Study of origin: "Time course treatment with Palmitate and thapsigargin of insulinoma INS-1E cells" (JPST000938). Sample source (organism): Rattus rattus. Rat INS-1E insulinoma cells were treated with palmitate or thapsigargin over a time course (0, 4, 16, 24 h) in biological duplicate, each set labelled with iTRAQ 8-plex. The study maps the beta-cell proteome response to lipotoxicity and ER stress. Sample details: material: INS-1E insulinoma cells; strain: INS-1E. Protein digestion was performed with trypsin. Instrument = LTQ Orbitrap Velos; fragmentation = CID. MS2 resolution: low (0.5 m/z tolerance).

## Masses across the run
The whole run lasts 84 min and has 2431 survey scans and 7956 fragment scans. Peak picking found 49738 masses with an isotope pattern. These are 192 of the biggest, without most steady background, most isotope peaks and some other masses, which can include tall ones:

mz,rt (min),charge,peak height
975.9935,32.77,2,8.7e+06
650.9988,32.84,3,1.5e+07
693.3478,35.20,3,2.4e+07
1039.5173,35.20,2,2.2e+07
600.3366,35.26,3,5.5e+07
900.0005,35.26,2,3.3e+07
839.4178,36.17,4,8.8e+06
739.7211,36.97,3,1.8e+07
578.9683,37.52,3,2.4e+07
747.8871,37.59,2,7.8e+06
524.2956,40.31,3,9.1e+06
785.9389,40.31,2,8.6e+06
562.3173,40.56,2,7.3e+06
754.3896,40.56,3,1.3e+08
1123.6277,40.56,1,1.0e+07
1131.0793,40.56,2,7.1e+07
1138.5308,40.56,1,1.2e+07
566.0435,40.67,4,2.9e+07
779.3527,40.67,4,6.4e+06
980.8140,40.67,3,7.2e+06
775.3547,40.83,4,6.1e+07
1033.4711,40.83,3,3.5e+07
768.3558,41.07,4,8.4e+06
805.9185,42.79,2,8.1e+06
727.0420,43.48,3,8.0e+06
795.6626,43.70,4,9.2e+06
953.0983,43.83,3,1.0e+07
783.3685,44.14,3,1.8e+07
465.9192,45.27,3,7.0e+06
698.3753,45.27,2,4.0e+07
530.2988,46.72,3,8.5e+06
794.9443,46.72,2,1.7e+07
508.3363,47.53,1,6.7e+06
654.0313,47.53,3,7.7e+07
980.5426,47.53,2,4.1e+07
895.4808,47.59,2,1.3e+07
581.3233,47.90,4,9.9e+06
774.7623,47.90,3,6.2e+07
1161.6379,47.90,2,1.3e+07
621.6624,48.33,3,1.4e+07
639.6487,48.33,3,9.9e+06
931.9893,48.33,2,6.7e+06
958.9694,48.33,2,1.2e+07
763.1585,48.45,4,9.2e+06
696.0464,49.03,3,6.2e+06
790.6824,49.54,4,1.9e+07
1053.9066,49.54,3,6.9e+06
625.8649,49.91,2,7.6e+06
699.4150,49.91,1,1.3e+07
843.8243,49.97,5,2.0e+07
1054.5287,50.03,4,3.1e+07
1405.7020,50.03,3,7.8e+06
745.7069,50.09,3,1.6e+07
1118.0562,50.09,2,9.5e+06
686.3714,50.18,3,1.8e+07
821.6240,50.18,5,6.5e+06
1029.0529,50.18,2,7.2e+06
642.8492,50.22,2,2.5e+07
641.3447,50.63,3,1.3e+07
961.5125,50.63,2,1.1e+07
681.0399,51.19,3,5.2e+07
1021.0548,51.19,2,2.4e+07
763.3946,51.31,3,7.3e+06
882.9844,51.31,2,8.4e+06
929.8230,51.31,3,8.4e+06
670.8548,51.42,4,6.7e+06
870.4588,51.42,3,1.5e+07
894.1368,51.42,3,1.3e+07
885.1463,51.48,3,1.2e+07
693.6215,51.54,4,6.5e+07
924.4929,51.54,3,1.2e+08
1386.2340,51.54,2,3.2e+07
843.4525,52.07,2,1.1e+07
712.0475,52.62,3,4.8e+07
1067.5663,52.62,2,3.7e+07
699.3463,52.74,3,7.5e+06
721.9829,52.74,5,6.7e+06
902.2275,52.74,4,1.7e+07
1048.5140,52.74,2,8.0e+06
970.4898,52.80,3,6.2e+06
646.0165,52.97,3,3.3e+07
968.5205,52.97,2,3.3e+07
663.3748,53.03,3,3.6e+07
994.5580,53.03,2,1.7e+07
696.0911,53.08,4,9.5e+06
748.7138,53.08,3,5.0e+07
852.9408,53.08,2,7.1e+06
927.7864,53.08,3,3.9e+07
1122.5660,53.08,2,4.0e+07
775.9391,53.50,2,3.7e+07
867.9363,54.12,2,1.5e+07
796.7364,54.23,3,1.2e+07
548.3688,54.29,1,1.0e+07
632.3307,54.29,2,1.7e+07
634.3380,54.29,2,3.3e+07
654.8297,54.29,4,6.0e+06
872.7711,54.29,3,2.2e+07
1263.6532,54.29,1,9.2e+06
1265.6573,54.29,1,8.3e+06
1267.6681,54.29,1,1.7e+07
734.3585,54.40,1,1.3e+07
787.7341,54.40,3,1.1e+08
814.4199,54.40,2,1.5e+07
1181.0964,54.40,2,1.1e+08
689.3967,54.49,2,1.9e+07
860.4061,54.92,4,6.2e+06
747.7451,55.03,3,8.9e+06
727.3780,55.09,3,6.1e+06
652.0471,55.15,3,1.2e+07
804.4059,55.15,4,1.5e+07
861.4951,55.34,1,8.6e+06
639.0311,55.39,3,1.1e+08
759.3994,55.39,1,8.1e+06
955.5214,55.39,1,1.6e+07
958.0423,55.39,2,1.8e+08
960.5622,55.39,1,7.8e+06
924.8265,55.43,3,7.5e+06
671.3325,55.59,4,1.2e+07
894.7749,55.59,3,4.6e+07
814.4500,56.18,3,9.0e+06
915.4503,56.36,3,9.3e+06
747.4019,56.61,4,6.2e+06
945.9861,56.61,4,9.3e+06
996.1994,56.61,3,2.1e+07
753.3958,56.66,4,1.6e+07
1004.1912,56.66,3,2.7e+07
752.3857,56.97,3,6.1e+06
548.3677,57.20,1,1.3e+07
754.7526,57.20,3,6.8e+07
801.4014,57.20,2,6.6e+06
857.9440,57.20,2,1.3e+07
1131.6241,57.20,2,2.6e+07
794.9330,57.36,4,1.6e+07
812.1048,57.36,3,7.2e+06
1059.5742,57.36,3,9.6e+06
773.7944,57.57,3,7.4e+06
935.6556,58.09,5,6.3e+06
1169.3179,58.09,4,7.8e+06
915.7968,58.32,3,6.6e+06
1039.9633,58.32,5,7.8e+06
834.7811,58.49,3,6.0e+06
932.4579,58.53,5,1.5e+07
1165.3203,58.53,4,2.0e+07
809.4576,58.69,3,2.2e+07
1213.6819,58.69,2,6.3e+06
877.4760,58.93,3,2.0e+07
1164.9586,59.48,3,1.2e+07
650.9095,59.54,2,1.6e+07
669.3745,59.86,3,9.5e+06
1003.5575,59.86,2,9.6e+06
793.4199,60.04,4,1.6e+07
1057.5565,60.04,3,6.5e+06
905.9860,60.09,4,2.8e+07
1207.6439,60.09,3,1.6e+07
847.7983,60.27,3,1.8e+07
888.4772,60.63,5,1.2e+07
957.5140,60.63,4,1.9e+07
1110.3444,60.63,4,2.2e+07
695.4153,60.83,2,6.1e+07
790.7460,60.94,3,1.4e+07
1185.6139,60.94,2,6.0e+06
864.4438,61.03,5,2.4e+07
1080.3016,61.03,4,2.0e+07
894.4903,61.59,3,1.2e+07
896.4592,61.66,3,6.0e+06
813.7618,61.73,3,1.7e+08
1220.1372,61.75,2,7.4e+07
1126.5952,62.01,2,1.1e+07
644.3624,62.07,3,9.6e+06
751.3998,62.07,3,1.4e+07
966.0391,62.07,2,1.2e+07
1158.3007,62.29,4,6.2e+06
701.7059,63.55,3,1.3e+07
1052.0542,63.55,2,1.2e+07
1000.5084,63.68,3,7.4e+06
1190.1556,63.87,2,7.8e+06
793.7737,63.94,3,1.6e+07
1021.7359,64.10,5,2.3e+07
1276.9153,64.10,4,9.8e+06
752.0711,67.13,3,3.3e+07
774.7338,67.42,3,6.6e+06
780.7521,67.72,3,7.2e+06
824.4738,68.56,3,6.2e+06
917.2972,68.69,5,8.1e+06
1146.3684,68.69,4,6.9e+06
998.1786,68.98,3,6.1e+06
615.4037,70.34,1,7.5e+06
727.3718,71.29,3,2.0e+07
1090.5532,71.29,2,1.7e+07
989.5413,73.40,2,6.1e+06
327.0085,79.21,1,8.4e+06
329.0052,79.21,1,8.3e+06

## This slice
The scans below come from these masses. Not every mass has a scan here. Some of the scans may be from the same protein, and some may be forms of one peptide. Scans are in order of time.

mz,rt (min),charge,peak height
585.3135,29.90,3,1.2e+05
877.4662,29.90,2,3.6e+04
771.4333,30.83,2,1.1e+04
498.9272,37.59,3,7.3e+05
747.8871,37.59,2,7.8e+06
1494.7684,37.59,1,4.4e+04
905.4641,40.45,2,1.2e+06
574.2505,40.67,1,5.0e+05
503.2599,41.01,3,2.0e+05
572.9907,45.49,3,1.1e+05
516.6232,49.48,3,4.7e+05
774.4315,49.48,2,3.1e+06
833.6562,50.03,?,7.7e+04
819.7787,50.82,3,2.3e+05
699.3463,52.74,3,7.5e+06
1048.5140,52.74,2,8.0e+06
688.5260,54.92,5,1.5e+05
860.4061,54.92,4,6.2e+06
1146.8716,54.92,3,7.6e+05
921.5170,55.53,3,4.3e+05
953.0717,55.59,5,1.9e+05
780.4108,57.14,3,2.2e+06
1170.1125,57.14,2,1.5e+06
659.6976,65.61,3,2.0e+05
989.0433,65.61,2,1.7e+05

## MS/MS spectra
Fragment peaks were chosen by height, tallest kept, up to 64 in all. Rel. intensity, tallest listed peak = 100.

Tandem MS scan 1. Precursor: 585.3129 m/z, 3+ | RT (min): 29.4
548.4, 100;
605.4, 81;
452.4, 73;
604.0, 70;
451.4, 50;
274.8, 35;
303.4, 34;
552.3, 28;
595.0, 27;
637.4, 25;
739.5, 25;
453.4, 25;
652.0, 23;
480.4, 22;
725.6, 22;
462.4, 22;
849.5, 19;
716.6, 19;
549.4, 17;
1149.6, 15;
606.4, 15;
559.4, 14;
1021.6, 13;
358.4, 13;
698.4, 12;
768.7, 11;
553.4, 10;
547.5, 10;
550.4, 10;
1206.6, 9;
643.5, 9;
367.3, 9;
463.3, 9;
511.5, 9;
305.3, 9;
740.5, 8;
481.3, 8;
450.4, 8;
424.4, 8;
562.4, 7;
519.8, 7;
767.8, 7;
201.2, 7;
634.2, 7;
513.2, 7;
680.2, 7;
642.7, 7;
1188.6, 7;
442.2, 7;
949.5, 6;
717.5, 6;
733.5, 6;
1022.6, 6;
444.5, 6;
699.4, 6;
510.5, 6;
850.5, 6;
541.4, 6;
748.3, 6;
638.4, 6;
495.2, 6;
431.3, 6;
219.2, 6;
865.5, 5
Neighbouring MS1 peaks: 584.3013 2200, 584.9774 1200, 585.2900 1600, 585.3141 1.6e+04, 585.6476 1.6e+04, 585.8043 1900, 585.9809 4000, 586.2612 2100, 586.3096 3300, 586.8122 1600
Suggested sequence: [iTRAQ8plex]-FQGPDN[Deamidated]GQGPK[iTRAQ8plex]
Posterior probability: 95%
Protein: Thioredoxin-like protein 1 (Txnl1, Q920J4, Rattus norvegicus)
Fragment ions:
451.4 → y1
548.4 → y2
274.8 → y2(2+)
605.4 → y3
303.4 → y3(2+)
733.5 → y4
367.3 → y4(2+)
559.4 → y8(2+)
652.0 → y10(2+)
452.4 → b1
637.4 → b3
849.5 → b5
1021.6 → b7
511.5 → b7(2+)
1149.6 → b8
1206.6 → b9
604.0 → b9(2+)
562.4 → b2-H2O
1188.6 → b9-H2O
595.0 → b9-H2O(2+)
424.4 → a1
552.3 → a2
549.4 → y2 isotope
606.4 → y3 isotope
638.4 → b3 isotope
850.5 → b5 isotope
1022.6 → b7 isotope

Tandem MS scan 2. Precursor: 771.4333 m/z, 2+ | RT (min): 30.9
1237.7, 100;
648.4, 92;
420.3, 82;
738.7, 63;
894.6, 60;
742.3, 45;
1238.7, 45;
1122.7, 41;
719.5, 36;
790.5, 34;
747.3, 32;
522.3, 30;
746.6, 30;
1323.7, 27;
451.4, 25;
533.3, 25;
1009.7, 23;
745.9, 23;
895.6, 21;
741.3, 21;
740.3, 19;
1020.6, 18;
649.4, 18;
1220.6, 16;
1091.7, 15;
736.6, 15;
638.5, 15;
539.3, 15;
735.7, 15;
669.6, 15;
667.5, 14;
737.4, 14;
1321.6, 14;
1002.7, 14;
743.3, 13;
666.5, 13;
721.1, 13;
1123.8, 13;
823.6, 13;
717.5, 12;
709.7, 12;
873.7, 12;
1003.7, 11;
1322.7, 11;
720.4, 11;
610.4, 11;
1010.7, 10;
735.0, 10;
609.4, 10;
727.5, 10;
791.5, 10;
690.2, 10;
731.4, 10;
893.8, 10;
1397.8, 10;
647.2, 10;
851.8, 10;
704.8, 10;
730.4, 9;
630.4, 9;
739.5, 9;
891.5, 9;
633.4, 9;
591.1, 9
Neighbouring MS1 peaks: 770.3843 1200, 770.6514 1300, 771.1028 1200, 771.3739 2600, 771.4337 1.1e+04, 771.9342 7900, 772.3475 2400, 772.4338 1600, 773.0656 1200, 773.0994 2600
Suggested sequence: [iTRAQ8plex]-DIDAATEAK[iTRAQ8plex]
Posterior probability: 99%
Protein: Oxysterol-binding protein (Osbpl9, A0A8I6ANM6, Rattus norvegicus)
Fragment ions:
451.4 → y1
522.3 → y2
823.6 → y5
894.6 → y6
1009.7 → y7
1122.7 → y8
420.3 → b1
533.3 → b2
648.4 → b3
719.5 → b4
790.5 → b5
891.5 → b6
1020.6 → b7
1091.7 → b8
633.4 → y3-H2O
630.4 → b3-H2O
1002.7 → b7-H2O
649.4 → b3 isotope
720.4 → b4 isotope
791.5 → b5 isotope
895.6 → y6 isotope
1010.7 → y7 isotope
1123.8 → y8 isotope

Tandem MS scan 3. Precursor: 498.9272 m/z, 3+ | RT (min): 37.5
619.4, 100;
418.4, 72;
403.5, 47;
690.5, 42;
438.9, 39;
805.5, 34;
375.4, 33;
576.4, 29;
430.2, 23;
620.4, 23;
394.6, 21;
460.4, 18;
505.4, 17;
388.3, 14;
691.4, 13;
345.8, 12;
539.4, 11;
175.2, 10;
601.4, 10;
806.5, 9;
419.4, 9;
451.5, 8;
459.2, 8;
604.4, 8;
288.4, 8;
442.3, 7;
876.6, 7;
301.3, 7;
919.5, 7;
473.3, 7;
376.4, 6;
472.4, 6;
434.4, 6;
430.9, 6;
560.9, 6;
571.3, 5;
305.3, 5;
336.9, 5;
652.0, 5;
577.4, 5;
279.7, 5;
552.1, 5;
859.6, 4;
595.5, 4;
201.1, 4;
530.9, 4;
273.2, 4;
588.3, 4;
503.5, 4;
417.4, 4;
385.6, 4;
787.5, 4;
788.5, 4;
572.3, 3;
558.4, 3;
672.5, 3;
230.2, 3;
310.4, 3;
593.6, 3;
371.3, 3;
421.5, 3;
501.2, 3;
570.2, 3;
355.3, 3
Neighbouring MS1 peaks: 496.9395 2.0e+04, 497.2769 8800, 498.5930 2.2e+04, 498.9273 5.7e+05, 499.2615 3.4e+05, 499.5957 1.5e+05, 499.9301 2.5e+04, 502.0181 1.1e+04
Suggested sequence: [iTRAQ8plex]-LSANDAEDSLR
Posterior probability: 99%
Protein: GPI inositol-deacylase (Pgap1, Q765A7, Rattus norvegicus)
Fragment ions:
175.2 → y1
375.4 → y3
619.4 → y5
310.4 → y5(2+)
345.8 → y6(2+)
919.5 → y8
460.4 → y8(2+)
539.4 → y10(2+)
418.4 → b1
505.4 → b2
576.4 → b3
876.6 → b6
438.9 → b6(2+)
560.9 → b8(2+)
604.4 → b9(2+)
472.4 → y4-H2O
473.3 → y4-NH3
601.4 → y5-H2O
558.4 → b3-H2O
403.5 → y7(2+) or b5(2+)
690.5 → y6 or b4
805.5 → b5 or y7
376.4 → y3 isotope
419.4 → b1 isotope
577.4 → b3 isotope
620.4 → y5 isotope

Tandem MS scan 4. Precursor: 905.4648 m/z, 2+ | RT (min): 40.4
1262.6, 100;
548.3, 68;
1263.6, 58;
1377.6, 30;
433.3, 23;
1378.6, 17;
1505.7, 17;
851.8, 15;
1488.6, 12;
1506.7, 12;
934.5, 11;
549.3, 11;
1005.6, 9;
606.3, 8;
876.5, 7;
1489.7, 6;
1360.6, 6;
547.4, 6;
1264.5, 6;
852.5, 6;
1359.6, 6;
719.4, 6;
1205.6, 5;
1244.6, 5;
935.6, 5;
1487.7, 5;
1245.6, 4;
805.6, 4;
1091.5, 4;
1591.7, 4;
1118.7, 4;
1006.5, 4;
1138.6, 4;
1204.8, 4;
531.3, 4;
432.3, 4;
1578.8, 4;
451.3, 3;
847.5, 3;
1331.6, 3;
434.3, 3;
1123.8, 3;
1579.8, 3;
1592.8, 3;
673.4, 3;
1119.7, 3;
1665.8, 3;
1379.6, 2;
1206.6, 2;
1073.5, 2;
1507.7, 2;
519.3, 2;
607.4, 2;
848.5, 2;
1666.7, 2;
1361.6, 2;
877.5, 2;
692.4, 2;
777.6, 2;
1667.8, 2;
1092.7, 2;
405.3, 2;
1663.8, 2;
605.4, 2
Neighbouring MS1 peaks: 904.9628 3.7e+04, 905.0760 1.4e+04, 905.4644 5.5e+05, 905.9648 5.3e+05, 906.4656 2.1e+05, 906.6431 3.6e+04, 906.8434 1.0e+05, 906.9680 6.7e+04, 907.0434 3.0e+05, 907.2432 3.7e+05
Suggested sequence: [iTRAQ8plex]-QN[Deamidated]GSLASQISSAEGR
Posterior probability: 99%
Protein: RING-type E3 ubiquitin transferase (Pja1, A0A8I6AEG5, Rattus norvegicus)
Fragment ions:
432.3 → y4
519.3 → y5
606.3 → y6
719.4 → y7
847.5 → y8
934.5 → y9
1005.6 → y10
1118.7 → y11
1205.6 → y12
1262.6 → y13
1377.6 → y14
433.3 → b1
548.3 → b2
605.4 → b3
692.4 → b4
805.6 → b5
876.5 → b6
1091.5 → b8
1204.8 → b9
1578.8 → b13
1244.6 → y13-H2O
1359.6 → y14-H2O
531.3 → b2-NH3
405.3 → a1
434.3 → b1 isotope
549.3 → b2 isotope
607.4 → y6 isotope
877.5 → b6 isotope
1006.5 → y10 isotope
1092.7 → b8 isotope
1119.7 → y11 isotope
1206.6 → y12 isotope
1263.6 → y13 isotope
1378.6 → y14 isotope
1579.8 → b13 isotope

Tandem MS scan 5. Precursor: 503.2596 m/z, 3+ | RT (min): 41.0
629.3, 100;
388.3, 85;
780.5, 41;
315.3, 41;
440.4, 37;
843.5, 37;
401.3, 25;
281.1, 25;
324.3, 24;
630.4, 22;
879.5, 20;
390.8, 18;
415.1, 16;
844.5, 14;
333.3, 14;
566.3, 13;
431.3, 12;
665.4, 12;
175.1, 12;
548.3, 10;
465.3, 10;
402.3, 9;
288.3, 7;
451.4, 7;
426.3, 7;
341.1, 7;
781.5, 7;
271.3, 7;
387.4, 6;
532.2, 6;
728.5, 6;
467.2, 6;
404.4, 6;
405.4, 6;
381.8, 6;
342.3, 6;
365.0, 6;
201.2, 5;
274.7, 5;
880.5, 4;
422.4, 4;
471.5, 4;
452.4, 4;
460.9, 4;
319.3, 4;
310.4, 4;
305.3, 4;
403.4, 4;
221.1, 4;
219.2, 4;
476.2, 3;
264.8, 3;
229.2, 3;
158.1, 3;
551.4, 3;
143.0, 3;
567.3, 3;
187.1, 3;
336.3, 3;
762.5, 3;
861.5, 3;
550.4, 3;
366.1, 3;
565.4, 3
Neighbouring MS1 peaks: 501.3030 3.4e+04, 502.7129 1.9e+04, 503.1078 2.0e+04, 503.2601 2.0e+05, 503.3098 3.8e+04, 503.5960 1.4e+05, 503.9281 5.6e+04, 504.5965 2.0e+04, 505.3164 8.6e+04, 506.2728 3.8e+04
Suggested sequence: [iTRAQ8plex]-C[Carbamidomethyl]TVDVPEDLR
Posterior probability: 99%
Protein: RNA-binding protein FXR1 (Fxr1, Q5XI81, Rattus norvegicus)
Fragment ions:
175.1 → y1
288.3 → y2
532.2 → y4
629.3 → y5
315.3 → y5(2+)
728.5 → y6
365.0 → y6(2+)
843.5 → y7
422.4 → y7(2+)
465.3 → b1
566.3 → b2
665.4 → b3
333.3 → b3(2+)
780.5 → b4
390.8 → b4(2+)
879.5 → b5
440.4 → b5(2+)
548.3 → b2-H2O
861.5 → b5-H2O
431.3 → b5-H2O(2+)
567.3 → b2 isotope
630.4 → y5 isotope
781.5 → b4 isotope
844.5 → y7 isotope
880.5 → b5 isotope

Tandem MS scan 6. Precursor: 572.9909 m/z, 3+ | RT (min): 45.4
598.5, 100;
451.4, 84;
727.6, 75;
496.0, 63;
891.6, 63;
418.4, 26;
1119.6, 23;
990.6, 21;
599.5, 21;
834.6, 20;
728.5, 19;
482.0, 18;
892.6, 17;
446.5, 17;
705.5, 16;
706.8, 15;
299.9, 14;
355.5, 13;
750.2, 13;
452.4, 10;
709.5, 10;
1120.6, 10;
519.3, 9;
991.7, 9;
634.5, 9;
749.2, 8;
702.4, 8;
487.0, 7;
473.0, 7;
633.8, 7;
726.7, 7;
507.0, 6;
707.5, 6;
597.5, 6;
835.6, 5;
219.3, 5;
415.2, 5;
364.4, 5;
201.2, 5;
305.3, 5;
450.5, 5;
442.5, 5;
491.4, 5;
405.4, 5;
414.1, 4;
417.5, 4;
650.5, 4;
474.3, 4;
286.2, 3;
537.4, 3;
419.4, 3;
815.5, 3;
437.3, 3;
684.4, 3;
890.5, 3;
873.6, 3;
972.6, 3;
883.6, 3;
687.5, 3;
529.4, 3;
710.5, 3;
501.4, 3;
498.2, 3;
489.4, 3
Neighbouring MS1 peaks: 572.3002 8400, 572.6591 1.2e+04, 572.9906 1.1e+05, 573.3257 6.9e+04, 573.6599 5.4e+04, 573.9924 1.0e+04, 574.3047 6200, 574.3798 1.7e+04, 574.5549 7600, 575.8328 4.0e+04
Suggested sequence: [iTRAQ8plex]-LTN[Deamidated]AEGVEFK[iTRAQ8plex]
Posterior probability: 99%
Protein: Signal recognition particle subunit SRP72 (rCG_57035, A6JCW4, Rattus norvegicus)
Fragment ions:
451.4 → y1
598.5 → y2
299.9 → y2(2+)
727.6 → y3
364.4 → y3(2+)
883.6 → y5
442.5 → y5(2+)
507.0 → y6(2+)
650.5 → y9(2+)
418.4 → b1
519.3 → b2
634.5 → b3
705.5 → b4
834.6 → b5
891.6 → b6
446.5 → b6(2+)
990.6 → b7
496.0 → b7(2+)
1119.6 → b8
709.5 → y3-H2O
501.4 → b2-H2O
687.5 → b4-H2O
873.6 → b6-H2O
437.3 → b6-H2O(2+)
972.6 → b7-H2O
487.0 → b7-H2O(2+)
491.4 → a2
419.4 → b1 isotope
452.4 → y1 isotope
599.5 → y2 isotope
728.5 → y3 isotope
835.6 → b5 isotope
892.6 → b6 isotope
991.7 → b7 isotope
1120.6 → b8 isotope

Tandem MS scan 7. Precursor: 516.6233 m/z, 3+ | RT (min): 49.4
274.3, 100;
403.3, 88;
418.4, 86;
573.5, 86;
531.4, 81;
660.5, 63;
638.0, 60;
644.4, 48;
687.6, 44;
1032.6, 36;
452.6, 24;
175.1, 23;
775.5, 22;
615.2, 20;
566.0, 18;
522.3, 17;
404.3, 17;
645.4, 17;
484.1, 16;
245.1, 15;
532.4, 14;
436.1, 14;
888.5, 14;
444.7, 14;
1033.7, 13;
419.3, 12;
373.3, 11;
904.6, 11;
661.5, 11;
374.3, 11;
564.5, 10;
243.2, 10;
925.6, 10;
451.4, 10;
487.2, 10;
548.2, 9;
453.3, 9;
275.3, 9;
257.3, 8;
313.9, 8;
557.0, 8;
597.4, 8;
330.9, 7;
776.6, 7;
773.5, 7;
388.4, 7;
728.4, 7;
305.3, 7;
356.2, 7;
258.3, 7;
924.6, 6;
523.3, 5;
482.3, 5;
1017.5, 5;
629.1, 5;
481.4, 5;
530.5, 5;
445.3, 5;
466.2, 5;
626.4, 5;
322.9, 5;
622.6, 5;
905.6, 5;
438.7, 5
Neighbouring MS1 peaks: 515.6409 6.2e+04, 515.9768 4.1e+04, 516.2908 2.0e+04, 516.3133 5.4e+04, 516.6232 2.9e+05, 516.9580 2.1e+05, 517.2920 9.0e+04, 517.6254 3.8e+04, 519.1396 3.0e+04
Suggested sequence: [iTRAQ8plex]-LLEDEQLEVR
Posterior probability: 99%
Protein: Proteasome activator complex subunit 4 (Psme4, A0A0G2KAX0, Rattus norvegicus)
Fragment ions:
175.1 → y1
274.3 → y2
403.3 → y3
644.4 → y5
322.9 → y5(2+)
773.5 → y6
888.5 → y7
444.7 → y7(2+)
1017.5 → y8
566.0 → y9(2+)
418.4 → b1
531.4 → b2
660.5 → b3
775.5 → b4
904.6 → b5
1032.6 → b6
573.5 → b7(2+)
638.0 → b8(2+)
687.6 → b9(2+)
626.4 → y5-H2O
313.9 → y5-H2O(2+)
557.0 → y9-H2O(2+)
564.5 → b7-H2O(2+)
629.1 → b8-H2O(2+)
404.3 → y3 isotope
419.3 → b1 isotope
532.4 → b2 isotope
645.4 → y5 isotope
661.5 → b3 isotope
776.6 → b4 isotope
905.6 → b5 isotope
1033.7 → b6 isotope

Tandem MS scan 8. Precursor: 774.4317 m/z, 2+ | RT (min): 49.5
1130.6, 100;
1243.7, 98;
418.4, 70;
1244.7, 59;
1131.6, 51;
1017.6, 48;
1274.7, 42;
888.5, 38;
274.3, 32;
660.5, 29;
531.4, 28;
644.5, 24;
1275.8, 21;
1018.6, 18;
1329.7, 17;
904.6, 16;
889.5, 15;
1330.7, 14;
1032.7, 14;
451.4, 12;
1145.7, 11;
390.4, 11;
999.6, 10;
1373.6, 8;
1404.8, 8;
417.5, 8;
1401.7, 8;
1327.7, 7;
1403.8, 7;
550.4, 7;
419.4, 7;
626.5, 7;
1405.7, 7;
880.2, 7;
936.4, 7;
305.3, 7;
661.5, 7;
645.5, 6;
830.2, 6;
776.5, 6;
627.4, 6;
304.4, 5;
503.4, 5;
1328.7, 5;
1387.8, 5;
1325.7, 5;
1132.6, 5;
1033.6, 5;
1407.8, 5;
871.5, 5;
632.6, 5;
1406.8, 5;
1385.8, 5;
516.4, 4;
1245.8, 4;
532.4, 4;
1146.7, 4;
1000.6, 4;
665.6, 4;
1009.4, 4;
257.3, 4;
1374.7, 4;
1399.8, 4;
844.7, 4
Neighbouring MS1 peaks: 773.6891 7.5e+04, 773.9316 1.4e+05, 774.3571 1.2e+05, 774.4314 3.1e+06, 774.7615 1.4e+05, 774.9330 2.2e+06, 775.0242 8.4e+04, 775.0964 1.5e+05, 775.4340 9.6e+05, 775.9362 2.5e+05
Same neutral mass as scan 7, in a different charge state and at about the same time. The peaks in common include that scan's b2, b3, b5, b6, y2, y5, y7 and y8.
Suggested sequence: [iTRAQ8plex]-LLEDEQLEVR
Posterior probability: 99%
Protein: Proteasome activator complex subunit 4 (Psme4, A0A0G2KAX0, Rattus norvegicus)
Fragment ions:
274.3 → y2
516.4 → y4
644.5 → y5
888.5 → y7
1017.6 → y8
1130.6 → y9
418.4 → b1
531.4 → b2
660.5 → b3
904.6 → b5
1032.7 → b6
1145.7 → b7
1274.7 → b8
1373.6 → b9
257.3 → y2-NH3
626.5 → y5-H2O
871.5 → y7-NH3
999.6 → y8-H2O
390.4 → a1
503.4 → a2
632.6 → a3
419.4 → b1 isotope
532.4 → b2 isotope
645.5 → y5 isotope
661.5 → b3 isotope
889.5 → y7 isotope
1018.6 → y8 isotope
1033.6 → b6 isotope
1131.6 → y9 isotope
1146.7 → b7 isotope
1275.8 → b8 isotope
1374.7 → b9 isotope

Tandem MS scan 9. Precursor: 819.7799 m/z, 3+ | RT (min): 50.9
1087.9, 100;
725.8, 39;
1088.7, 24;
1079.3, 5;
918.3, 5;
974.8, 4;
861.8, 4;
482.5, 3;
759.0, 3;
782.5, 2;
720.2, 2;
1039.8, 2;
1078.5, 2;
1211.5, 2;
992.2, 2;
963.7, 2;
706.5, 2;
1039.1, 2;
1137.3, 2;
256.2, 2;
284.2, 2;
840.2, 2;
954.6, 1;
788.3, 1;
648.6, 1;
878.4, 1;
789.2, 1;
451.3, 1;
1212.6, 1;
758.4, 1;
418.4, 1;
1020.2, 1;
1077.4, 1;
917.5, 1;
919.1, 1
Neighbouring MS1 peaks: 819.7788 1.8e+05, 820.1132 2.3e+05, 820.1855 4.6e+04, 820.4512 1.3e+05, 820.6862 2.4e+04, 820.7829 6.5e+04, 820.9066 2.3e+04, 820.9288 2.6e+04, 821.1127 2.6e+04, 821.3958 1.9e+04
Suggested sequence: [Acetyl]-AAVPELLEQQEEDRSK[iTRAQ8plex]LR
Posterior probability: 99%
Protein: Sorting nexin-5 (Snx5, B1H267, Rattus norvegicus)
Fragment ions:
963.7 → y5
482.5 → y5(2+)
861.8 → y11(2+)
918.3 → y12(2+)
974.8 → y13(2+)
1087.9 → y15(2+)
725.8 → y15(3+)

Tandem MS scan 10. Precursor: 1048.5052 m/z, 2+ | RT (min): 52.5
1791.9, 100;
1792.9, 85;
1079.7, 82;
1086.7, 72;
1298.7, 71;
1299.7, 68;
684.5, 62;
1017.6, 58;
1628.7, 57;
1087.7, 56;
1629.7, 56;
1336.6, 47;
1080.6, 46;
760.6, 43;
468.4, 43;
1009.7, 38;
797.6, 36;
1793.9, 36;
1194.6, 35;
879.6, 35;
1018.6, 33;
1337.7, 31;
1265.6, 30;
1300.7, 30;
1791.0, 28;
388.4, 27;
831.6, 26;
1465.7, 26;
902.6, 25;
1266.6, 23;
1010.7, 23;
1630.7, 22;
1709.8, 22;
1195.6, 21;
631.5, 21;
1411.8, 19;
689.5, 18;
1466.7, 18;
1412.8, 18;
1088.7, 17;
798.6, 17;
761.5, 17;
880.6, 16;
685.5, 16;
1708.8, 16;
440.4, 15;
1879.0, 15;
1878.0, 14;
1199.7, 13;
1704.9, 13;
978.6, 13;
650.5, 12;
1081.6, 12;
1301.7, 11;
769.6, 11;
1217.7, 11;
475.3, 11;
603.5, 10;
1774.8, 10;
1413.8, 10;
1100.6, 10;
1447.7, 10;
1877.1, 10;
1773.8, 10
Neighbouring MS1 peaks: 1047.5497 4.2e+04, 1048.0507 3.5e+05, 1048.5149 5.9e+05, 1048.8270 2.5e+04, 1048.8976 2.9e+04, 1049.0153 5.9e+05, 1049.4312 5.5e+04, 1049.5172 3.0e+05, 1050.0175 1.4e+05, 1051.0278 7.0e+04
Suggested sequence: [iTRAQ8plex]-YYEAADTVTQFDNVR
Posterior probability: 90%
Protein: SWI/SNF related, matrix associated, actin dependent regulator of chromatin, subfamily c, member 2 (Smarcc2, D4A510, Rattus norvegicus)
Fragment ions:
388.4 → y3
650.5 → y5
879.6 → y7
978.6 → y8
1079.7 → y9
1194.6 → y10
1265.6 → y11
1336.6 → y12
1465.7 → y13
1628.7 → y14
468.4 → b1
631.5 → b2
760.6 → b3
831.6 → b4
902.6 → b5
1017.6 → b6
1217.7 → b8
1708.8 → b12
1447.7 → y13-H2O
1100.6 → b7-H2O
1199.7 → b8-H2O
603.5 → a2
440.4 → a1 or y7(2+)
761.5 → b3 isotope
880.6 → y7 isotope
1018.6 → b6 isotope
1080.6 → y9 isotope
1195.6 → y10 isotope
1266.6 → y11 isotope
1337.7 → y12 isotope
1466.7 → y13 isotope
1629.7 → y14 isotope

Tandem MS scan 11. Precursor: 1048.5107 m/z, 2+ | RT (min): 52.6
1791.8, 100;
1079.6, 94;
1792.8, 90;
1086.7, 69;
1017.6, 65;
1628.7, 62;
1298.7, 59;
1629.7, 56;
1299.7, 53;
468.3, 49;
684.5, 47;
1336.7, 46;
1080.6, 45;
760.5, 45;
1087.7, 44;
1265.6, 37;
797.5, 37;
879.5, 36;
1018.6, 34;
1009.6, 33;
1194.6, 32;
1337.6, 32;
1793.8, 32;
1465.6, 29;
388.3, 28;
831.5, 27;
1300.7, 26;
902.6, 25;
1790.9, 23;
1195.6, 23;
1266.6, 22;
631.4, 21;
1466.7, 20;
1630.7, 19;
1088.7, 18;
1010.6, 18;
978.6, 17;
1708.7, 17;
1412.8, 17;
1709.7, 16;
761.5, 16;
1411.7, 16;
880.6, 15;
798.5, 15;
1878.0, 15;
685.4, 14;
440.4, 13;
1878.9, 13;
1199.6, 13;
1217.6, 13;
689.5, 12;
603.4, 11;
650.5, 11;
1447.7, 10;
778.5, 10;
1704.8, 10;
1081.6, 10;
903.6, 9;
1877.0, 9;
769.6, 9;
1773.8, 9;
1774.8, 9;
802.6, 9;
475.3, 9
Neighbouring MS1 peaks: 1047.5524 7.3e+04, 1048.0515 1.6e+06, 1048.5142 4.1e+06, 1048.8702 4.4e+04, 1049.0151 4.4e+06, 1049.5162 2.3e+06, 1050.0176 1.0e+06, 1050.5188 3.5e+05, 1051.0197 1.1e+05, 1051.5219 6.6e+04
Same precursor as scan 10 and at about the same time. Recurring here: scan 10's y7, y8, y9, y10, y11, y12, y13 and y14.
Suggested sequence: [iTRAQ8plex]-YYEAADTVTQFDNVR
Posterior probability: 99%
Protein: SWI/SNF related, matrix associated, actin dependent regulator of chromatin, subfamily c, member 2 (Smarcc2, D4A510, Rattus norvegicus)
Fragment ions:
388.3 → y3
650.5 → y5
778.5 → y6
879.5 → y7
978.6 → y8
1079.6 → y9
1194.6 → y10
1265.6 → y11
1336.7 → y12
1465.6 → y13
1628.7 → y14
468.3 → b1
631.4 → b2
760.5 → b3
831.5 → b4
902.6 → b5
1017.6 → b6
1217.6 → b8
1447.7 → y13-H2O
1199.6 → b8-H2O
440.4 → a1
603.4 → a2
761.5 → b3 isotope
880.6 → y7 isotope
903.6 → b5 isotope
1018.6 → b6 isotope
1080.6 → y9 isotope
1195.6 → y10 isotope
1266.6 → y11 isotope
1337.6 → y12 isotope
1466.7 → y13 isotope
1629.7 → y14 isotope

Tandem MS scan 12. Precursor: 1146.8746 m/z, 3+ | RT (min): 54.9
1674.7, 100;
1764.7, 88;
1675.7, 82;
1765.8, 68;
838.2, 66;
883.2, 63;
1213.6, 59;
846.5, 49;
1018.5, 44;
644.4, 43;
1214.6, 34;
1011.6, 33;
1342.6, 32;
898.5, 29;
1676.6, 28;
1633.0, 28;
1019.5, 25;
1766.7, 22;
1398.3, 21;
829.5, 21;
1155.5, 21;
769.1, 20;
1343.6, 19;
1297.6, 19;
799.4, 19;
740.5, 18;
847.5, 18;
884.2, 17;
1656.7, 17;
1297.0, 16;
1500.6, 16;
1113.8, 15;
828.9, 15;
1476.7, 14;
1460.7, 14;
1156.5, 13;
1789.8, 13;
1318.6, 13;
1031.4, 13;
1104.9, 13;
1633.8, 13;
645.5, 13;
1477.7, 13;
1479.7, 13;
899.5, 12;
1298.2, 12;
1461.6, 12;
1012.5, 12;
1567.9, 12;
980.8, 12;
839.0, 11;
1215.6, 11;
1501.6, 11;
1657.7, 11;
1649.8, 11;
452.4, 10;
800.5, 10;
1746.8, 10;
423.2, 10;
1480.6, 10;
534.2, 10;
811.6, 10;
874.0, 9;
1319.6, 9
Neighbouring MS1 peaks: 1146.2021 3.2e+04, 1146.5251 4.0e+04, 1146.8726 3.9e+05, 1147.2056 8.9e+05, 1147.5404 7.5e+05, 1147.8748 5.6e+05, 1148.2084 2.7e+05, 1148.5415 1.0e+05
Suggested sequence: [iTRAQ8plex]-FW[Dioxidation]EVISDEHGIDPTGTYHGDSDLQLDR
Posterior probability: 85%
Other contenders: something unlisted, 15%
Protein: Tubulin beta-5 chain (Tubb5, P69897, Rattus norvegicus)
Fragment ions:
644.4 → y5
846.5 → y7
1018.5 → y9
1155.5 → y10
1318.6 → y11
1476.7 → y13
1674.7 → y15
838.2 → y15(2+)
1789.8 → y16
980.8 → y18(2+)
1113.8 → y20(2+)
452.4 → b1
799.4 → b3
898.5 → b4
1011.6 → b5
1213.6 → b7
1342.6 → b8
1479.7 → b9
740.5 → b9(2+)
769.1 → b10(2+)
1649.8 → b11
1764.7 → b12
883.2 → b12(2+)
1297.6 → b20(2+)
1398.3 → b22(2+)
1633.0 → b26(2+)
1656.7 → y15-H2O
828.9 → y15-H2O(2+)
1746.8 → b12-H2O
645.5 → y5 isotope
800.5 → b3 isotope
847.5 → y7 isotope
899.5 → b4 isotope
1012.5 → b5 isotope
1019.5 → y9 isotope
1156.5 → y10 isotope
1319.6 → y11 isotope
1343.6 → b8 isotope
1477.7 → y13 isotope
1480.6 → b9 isotope
1657.7 → y15-H2O isotope
1675.7 → y15 isotope
1765.8 → b12 isotope

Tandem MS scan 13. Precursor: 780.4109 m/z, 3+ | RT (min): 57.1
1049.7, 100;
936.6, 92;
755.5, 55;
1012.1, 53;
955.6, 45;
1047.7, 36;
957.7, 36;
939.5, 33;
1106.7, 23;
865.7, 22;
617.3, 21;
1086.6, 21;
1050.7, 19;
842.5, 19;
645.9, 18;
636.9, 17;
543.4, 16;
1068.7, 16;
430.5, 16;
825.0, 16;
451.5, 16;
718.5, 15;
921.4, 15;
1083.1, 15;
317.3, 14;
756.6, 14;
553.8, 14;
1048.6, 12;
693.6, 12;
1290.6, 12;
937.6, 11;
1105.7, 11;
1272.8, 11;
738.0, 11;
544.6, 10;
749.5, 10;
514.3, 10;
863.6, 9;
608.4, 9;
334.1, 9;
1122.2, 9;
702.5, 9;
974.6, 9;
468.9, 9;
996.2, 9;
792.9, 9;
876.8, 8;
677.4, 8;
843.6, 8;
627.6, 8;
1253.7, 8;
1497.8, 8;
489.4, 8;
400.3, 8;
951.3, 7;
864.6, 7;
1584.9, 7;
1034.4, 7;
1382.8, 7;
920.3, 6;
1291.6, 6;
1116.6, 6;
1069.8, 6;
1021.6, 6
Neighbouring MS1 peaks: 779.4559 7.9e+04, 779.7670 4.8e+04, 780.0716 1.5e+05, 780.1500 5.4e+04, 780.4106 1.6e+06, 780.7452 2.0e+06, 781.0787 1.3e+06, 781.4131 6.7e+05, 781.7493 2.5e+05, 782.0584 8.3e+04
Suggested sequence: [iTRAQ8plex]-ALQTFAIGM[Oxidation]EDSPDLLAAR
Posterior probability: 99%
Protein: Asparagine synthetase [glutamine-hydrolyzing] (Asns, P49088, Rattus norvegicus)
Fragment ions:
317.3 → y3
430.5 → y4
543.4 → y5
755.5 → y7
842.5 → y8
957.7 → y9
1086.6 → y10
1290.6 → y12
645.9 → y12(2+)
702.5 → y13(2+)
738.0 → y14(2+)
489.4 → b2
718.5 → b4
936.6 → b6
1049.7 → b7
1106.7 → b8
1253.7 → b9
627.6 → b9(2+)
1382.8 → b10
1497.8 → b11
749.5 → b11(2+)
1584.9 → b12
792.9 → b12(2+)
955.6 → b15(2+)
1012.1 → b16(2+)
1047.7 → b17(2+)
1083.1 → b18(2+)
608.4 → y11-H2O(2+)
636.9 → y12-H2O(2+)
693.6 → y13-H2O(2+)
1021.6 → a7
617.3 → y11(2+) or b3
756.6 → y7 isotope
843.6 → y8 isotope
937.6 → b6 isotope
1050.7 → b7 isotope
1291.6 → y12 isotope

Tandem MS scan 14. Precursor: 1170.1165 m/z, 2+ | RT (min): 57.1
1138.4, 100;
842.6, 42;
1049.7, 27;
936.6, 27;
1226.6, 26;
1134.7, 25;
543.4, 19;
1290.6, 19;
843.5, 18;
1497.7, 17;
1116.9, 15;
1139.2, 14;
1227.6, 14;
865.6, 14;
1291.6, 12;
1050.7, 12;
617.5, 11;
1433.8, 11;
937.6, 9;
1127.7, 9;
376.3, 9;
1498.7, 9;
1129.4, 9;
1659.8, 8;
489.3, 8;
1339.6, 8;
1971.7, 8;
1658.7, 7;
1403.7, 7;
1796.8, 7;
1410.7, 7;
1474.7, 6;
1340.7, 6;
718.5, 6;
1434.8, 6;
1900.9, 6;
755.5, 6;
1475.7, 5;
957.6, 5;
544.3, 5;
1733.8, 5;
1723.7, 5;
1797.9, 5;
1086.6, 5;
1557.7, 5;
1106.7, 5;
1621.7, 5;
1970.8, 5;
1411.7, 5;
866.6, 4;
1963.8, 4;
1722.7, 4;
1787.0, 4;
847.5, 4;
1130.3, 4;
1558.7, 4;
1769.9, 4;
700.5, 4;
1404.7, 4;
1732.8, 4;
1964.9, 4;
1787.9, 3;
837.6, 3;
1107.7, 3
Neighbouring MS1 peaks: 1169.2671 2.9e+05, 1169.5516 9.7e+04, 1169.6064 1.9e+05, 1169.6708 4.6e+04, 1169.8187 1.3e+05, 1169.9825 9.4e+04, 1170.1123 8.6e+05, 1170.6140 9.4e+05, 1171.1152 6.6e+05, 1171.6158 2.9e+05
The same neutral mass as scan 13, in a different charge state and at about the same time. The peaks in common include that scan's b8, b11, y5, y7, y8, y9, y10 and y12.
Suggested sequence: [iTRAQ8plex]-ALQTFAIGM[Oxidation]EDSPDLLAAR
Posterior probability: 99%
Protein: Asparagine synthetase [glutamine-hydrolyzing] (Asns, P49088, Rattus norvegicus)
Fragment ions:
543.4 → y5
755.5 → y7
842.6 → y8
957.6 → y9
1086.6 → y10
1290.6 → y12
1403.7 → y13
1474.7 → y14
1621.7 → y15
376.3 → b1
489.3 → b2
617.5 → b3
718.5 → b4
865.6 → b5
936.6 → b6
1049.7 → b7
1106.7 → b8
1497.7 → b11
1796.8 → b14
700.5 → b4-H2O
847.5 → b5-H2O
837.6 → a5
544.3 → y5 isotope
843.5 → y8 isotope
866.6 → b5 isotope
937.6 → b6 isotope
1050.7 → b7 isotope
1107.7 → b8 isotope
1291.6 → y12 isotope
1404.7 → y13 isotope
1475.7 → y14 isotope
1498.7 → b11 isotope
1797.9 → b14 isotope

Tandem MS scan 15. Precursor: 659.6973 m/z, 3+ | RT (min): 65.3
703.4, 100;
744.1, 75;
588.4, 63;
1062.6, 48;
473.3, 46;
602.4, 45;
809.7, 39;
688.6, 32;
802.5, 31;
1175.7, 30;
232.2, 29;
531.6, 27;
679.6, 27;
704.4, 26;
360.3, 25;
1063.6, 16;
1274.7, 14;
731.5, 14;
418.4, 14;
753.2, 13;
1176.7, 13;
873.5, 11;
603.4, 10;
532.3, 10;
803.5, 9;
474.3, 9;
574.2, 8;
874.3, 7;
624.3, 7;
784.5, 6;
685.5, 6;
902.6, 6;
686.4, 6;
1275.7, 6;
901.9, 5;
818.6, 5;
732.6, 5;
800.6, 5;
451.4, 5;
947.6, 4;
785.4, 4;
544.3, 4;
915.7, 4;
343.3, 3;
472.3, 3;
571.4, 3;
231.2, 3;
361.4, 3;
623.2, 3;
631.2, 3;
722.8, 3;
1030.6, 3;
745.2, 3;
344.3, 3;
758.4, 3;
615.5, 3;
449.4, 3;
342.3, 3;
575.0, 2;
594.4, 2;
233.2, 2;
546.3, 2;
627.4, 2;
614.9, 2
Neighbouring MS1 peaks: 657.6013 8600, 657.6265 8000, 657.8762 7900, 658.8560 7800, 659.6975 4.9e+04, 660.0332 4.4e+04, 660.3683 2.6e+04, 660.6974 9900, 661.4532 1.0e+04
Suggested sequence: [iTRAQ8plex]-LLAESEDLVTELQGR
Posterior probability: 99%
Protein: NAD-dependent protein deacetylase sirtuin-7 (Sirt7, B2RZ55, Rattus norvegicus)
Fragment ions:
232.2 → y2
360.3 → y3
473.3 → y4
602.4 → y5
703.4 → y6
802.5 → y7
915.7 → y8
1030.6 → y9
418.4 → b1
731.5 → b4
818.6 → b5
947.6 → b6
1062.6 → b7
532.3 → b7(2+)
1175.7 → b8
588.4 → b8(2+)
1274.7 → b9
753.2 → b11(2+)
809.7 → b12(2+)
873.5 → b13(2+)
343.3 → y3-NH3
685.5 → y6-H2O
784.5 → y7-H2O
449.4 → y8-H2O(2+)
571.4 → y10-H2O(2+)
614.9 → y11-H2O(2+)
744.1 → b11-H2O(2+)
679.6 → b10-H2O(2+) or y12-H2O(2+)
688.6 → b10(2+) or y12(2+)
361.4 → y3 isotope
474.3 → y4 isotope
603.4 → y5 isotope
704.4 → y6 isotope
732.6 → b4 isotope
803.5 → y7 isotope
1063.6 → b7 isotope
1176.7 → b8 isotope
1275.7 → b9 isotope

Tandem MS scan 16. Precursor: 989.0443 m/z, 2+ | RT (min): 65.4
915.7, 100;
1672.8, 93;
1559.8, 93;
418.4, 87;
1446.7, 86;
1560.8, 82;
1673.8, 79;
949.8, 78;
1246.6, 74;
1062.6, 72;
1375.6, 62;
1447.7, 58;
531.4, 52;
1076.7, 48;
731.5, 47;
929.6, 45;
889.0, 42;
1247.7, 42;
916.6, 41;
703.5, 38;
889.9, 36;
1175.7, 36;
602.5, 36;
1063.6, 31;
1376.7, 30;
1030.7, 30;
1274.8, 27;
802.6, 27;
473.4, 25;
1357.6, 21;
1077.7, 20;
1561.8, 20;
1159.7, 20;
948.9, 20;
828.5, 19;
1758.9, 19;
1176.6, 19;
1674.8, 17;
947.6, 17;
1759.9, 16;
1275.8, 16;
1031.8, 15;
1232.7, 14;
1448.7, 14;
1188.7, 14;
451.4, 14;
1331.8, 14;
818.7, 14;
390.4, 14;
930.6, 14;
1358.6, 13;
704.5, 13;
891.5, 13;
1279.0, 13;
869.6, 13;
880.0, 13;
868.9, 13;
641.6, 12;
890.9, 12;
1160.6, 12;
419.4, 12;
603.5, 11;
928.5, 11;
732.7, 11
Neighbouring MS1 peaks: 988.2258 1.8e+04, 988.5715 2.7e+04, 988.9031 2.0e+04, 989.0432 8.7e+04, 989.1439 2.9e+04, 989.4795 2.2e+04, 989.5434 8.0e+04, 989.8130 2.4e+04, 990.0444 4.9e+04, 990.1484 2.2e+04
The same neutral mass as scan 15, at another charge and at about the same time. Recurring here: that scan's b6, b7, b8, b9, y4, y7, y8 and y9.
Suggested sequence: [iTRAQ8plex]-LLAESEDLVTELQGR
Posterior probability: 99%
Protein: NAD-dependent protein deacetylase sirtuin-7 (Sirt7, B2RZ55, Rattus norvegicus)
Fragment ions:
473.4 → y4
802.6 → y7
915.7 → y8
1030.7 → y9
1159.7 → y10
1246.6 → y11
1375.6 → y12
1446.7 → y13
1559.8 → y14
418.4 → b1
531.4 → b2
602.5 → b3
731.5 → b4
818.7 → b5
947.6 → b6
1062.6 → b7
1175.7 → b8
1274.8 → b9
929.6 → b6-H2O
390.4 → a1
703.5 → y6 or a4
419.4 → b1 isotope
603.5 → b3 isotope
916.6 → y8 isotope
930.6 → b6-H2O isotope
1031.8 → y9 isotope
1063.6 → b7 isotope
1160.6 → y10 isotope
1176.6 → b8 isotope
1247.7 → y11 isotope
1275.8 → b9 isotope
1376.7 → y12 isotope
1447.7 → y13 isotope
1560.8 → y14 isotope

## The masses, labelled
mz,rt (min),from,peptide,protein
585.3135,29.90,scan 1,[iTRAQ8plex]-FQGPDN[Deamidated]GQGPK[iTRAQ8plex],Txnl1
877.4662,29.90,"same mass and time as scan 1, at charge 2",[iTRAQ8plex]-FQGPDN[Deamidated]GQGPK[iTRAQ8plex],Txnl1
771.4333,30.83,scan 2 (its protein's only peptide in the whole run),[iTRAQ8plex]-DIDAATEAK[iTRAQ8plex],Osbpl9 (rests on one peptide)
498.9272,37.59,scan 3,[iTRAQ8plex]-LSANDAEDSLR,Pgap1
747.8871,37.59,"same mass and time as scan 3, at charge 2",[iTRAQ8plex]-LSANDAEDSLR,Pgap1
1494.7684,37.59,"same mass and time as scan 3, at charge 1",[iTRAQ8plex]-LSANDAEDSLR,Pgap1
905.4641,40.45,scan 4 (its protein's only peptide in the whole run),[iTRAQ8plex]-QN[Deamidated]GSLASQISSAEGR,Pja1 (rests on one peptide)
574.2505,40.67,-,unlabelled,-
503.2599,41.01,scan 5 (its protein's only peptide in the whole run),[iTRAQ8plex]-C[Carbamidomethyl]TVDVPEDLR,Fxr1 (rests on one peptide)
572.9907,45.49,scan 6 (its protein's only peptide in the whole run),[iTRAQ8plex]-LTN[Deamidated]AEGVEFK[iTRAQ8plex],Signal recognition particle subunit SRP72 (A6JCW4) (rests on one peptide)
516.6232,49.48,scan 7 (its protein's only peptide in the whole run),[iTRAQ8plex]-LLEDEQLEVR,Psme4 (rests on one peptide)
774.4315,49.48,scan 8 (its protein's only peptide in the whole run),[iTRAQ8plex]-LLEDEQLEVR,Psme4 (rests on one peptide)
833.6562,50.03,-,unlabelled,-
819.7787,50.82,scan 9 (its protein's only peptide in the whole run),[Acetyl]-AAVPELLEQQEEDRSK[iTRAQ8plex]LR,Snx5 (rests on one peptide)
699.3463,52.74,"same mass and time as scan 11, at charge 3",[iTRAQ8plex]-YYEAADTVTQFDNVR,Smarcc2
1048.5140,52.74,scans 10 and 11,[iTRAQ8plex]-YYEAADTVTQFDNVR,Smarcc2
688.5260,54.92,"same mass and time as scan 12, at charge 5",[iTRAQ8plex]-FW[Dioxidation]EVISDEHGIDPTGTYHGDSDLQLDR,Tubb5
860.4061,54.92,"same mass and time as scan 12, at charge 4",[iTRAQ8plex]-FW[Dioxidation]EVISDEHGIDPTGTYHGDSDLQLDR,Tubb5
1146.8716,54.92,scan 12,[iTRAQ8plex]-FW[Dioxidation]EVISDEHGIDPTGTYHGDSDLQLDR,Tubb5
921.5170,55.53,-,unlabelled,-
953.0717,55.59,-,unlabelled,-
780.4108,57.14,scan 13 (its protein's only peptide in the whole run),[iTRAQ8plex]-ALQTFAIGM[Oxidation]EDSPDLLAAR,Asns (rests on one peptide)
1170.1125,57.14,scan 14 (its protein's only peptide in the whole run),[iTRAQ8plex]-ALQTFAIGM[Oxidation]EDSPDLLAAR,Asns (rests on one peptide)
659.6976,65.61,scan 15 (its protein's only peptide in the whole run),[iTRAQ8plex]-LLAESEDLVTELQGR,Sirt7 (rests on one peptide)
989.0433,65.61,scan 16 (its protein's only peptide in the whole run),[iTRAQ8plex]-LLAESEDLVTELQGR,Sirt7 (rests on one peptide)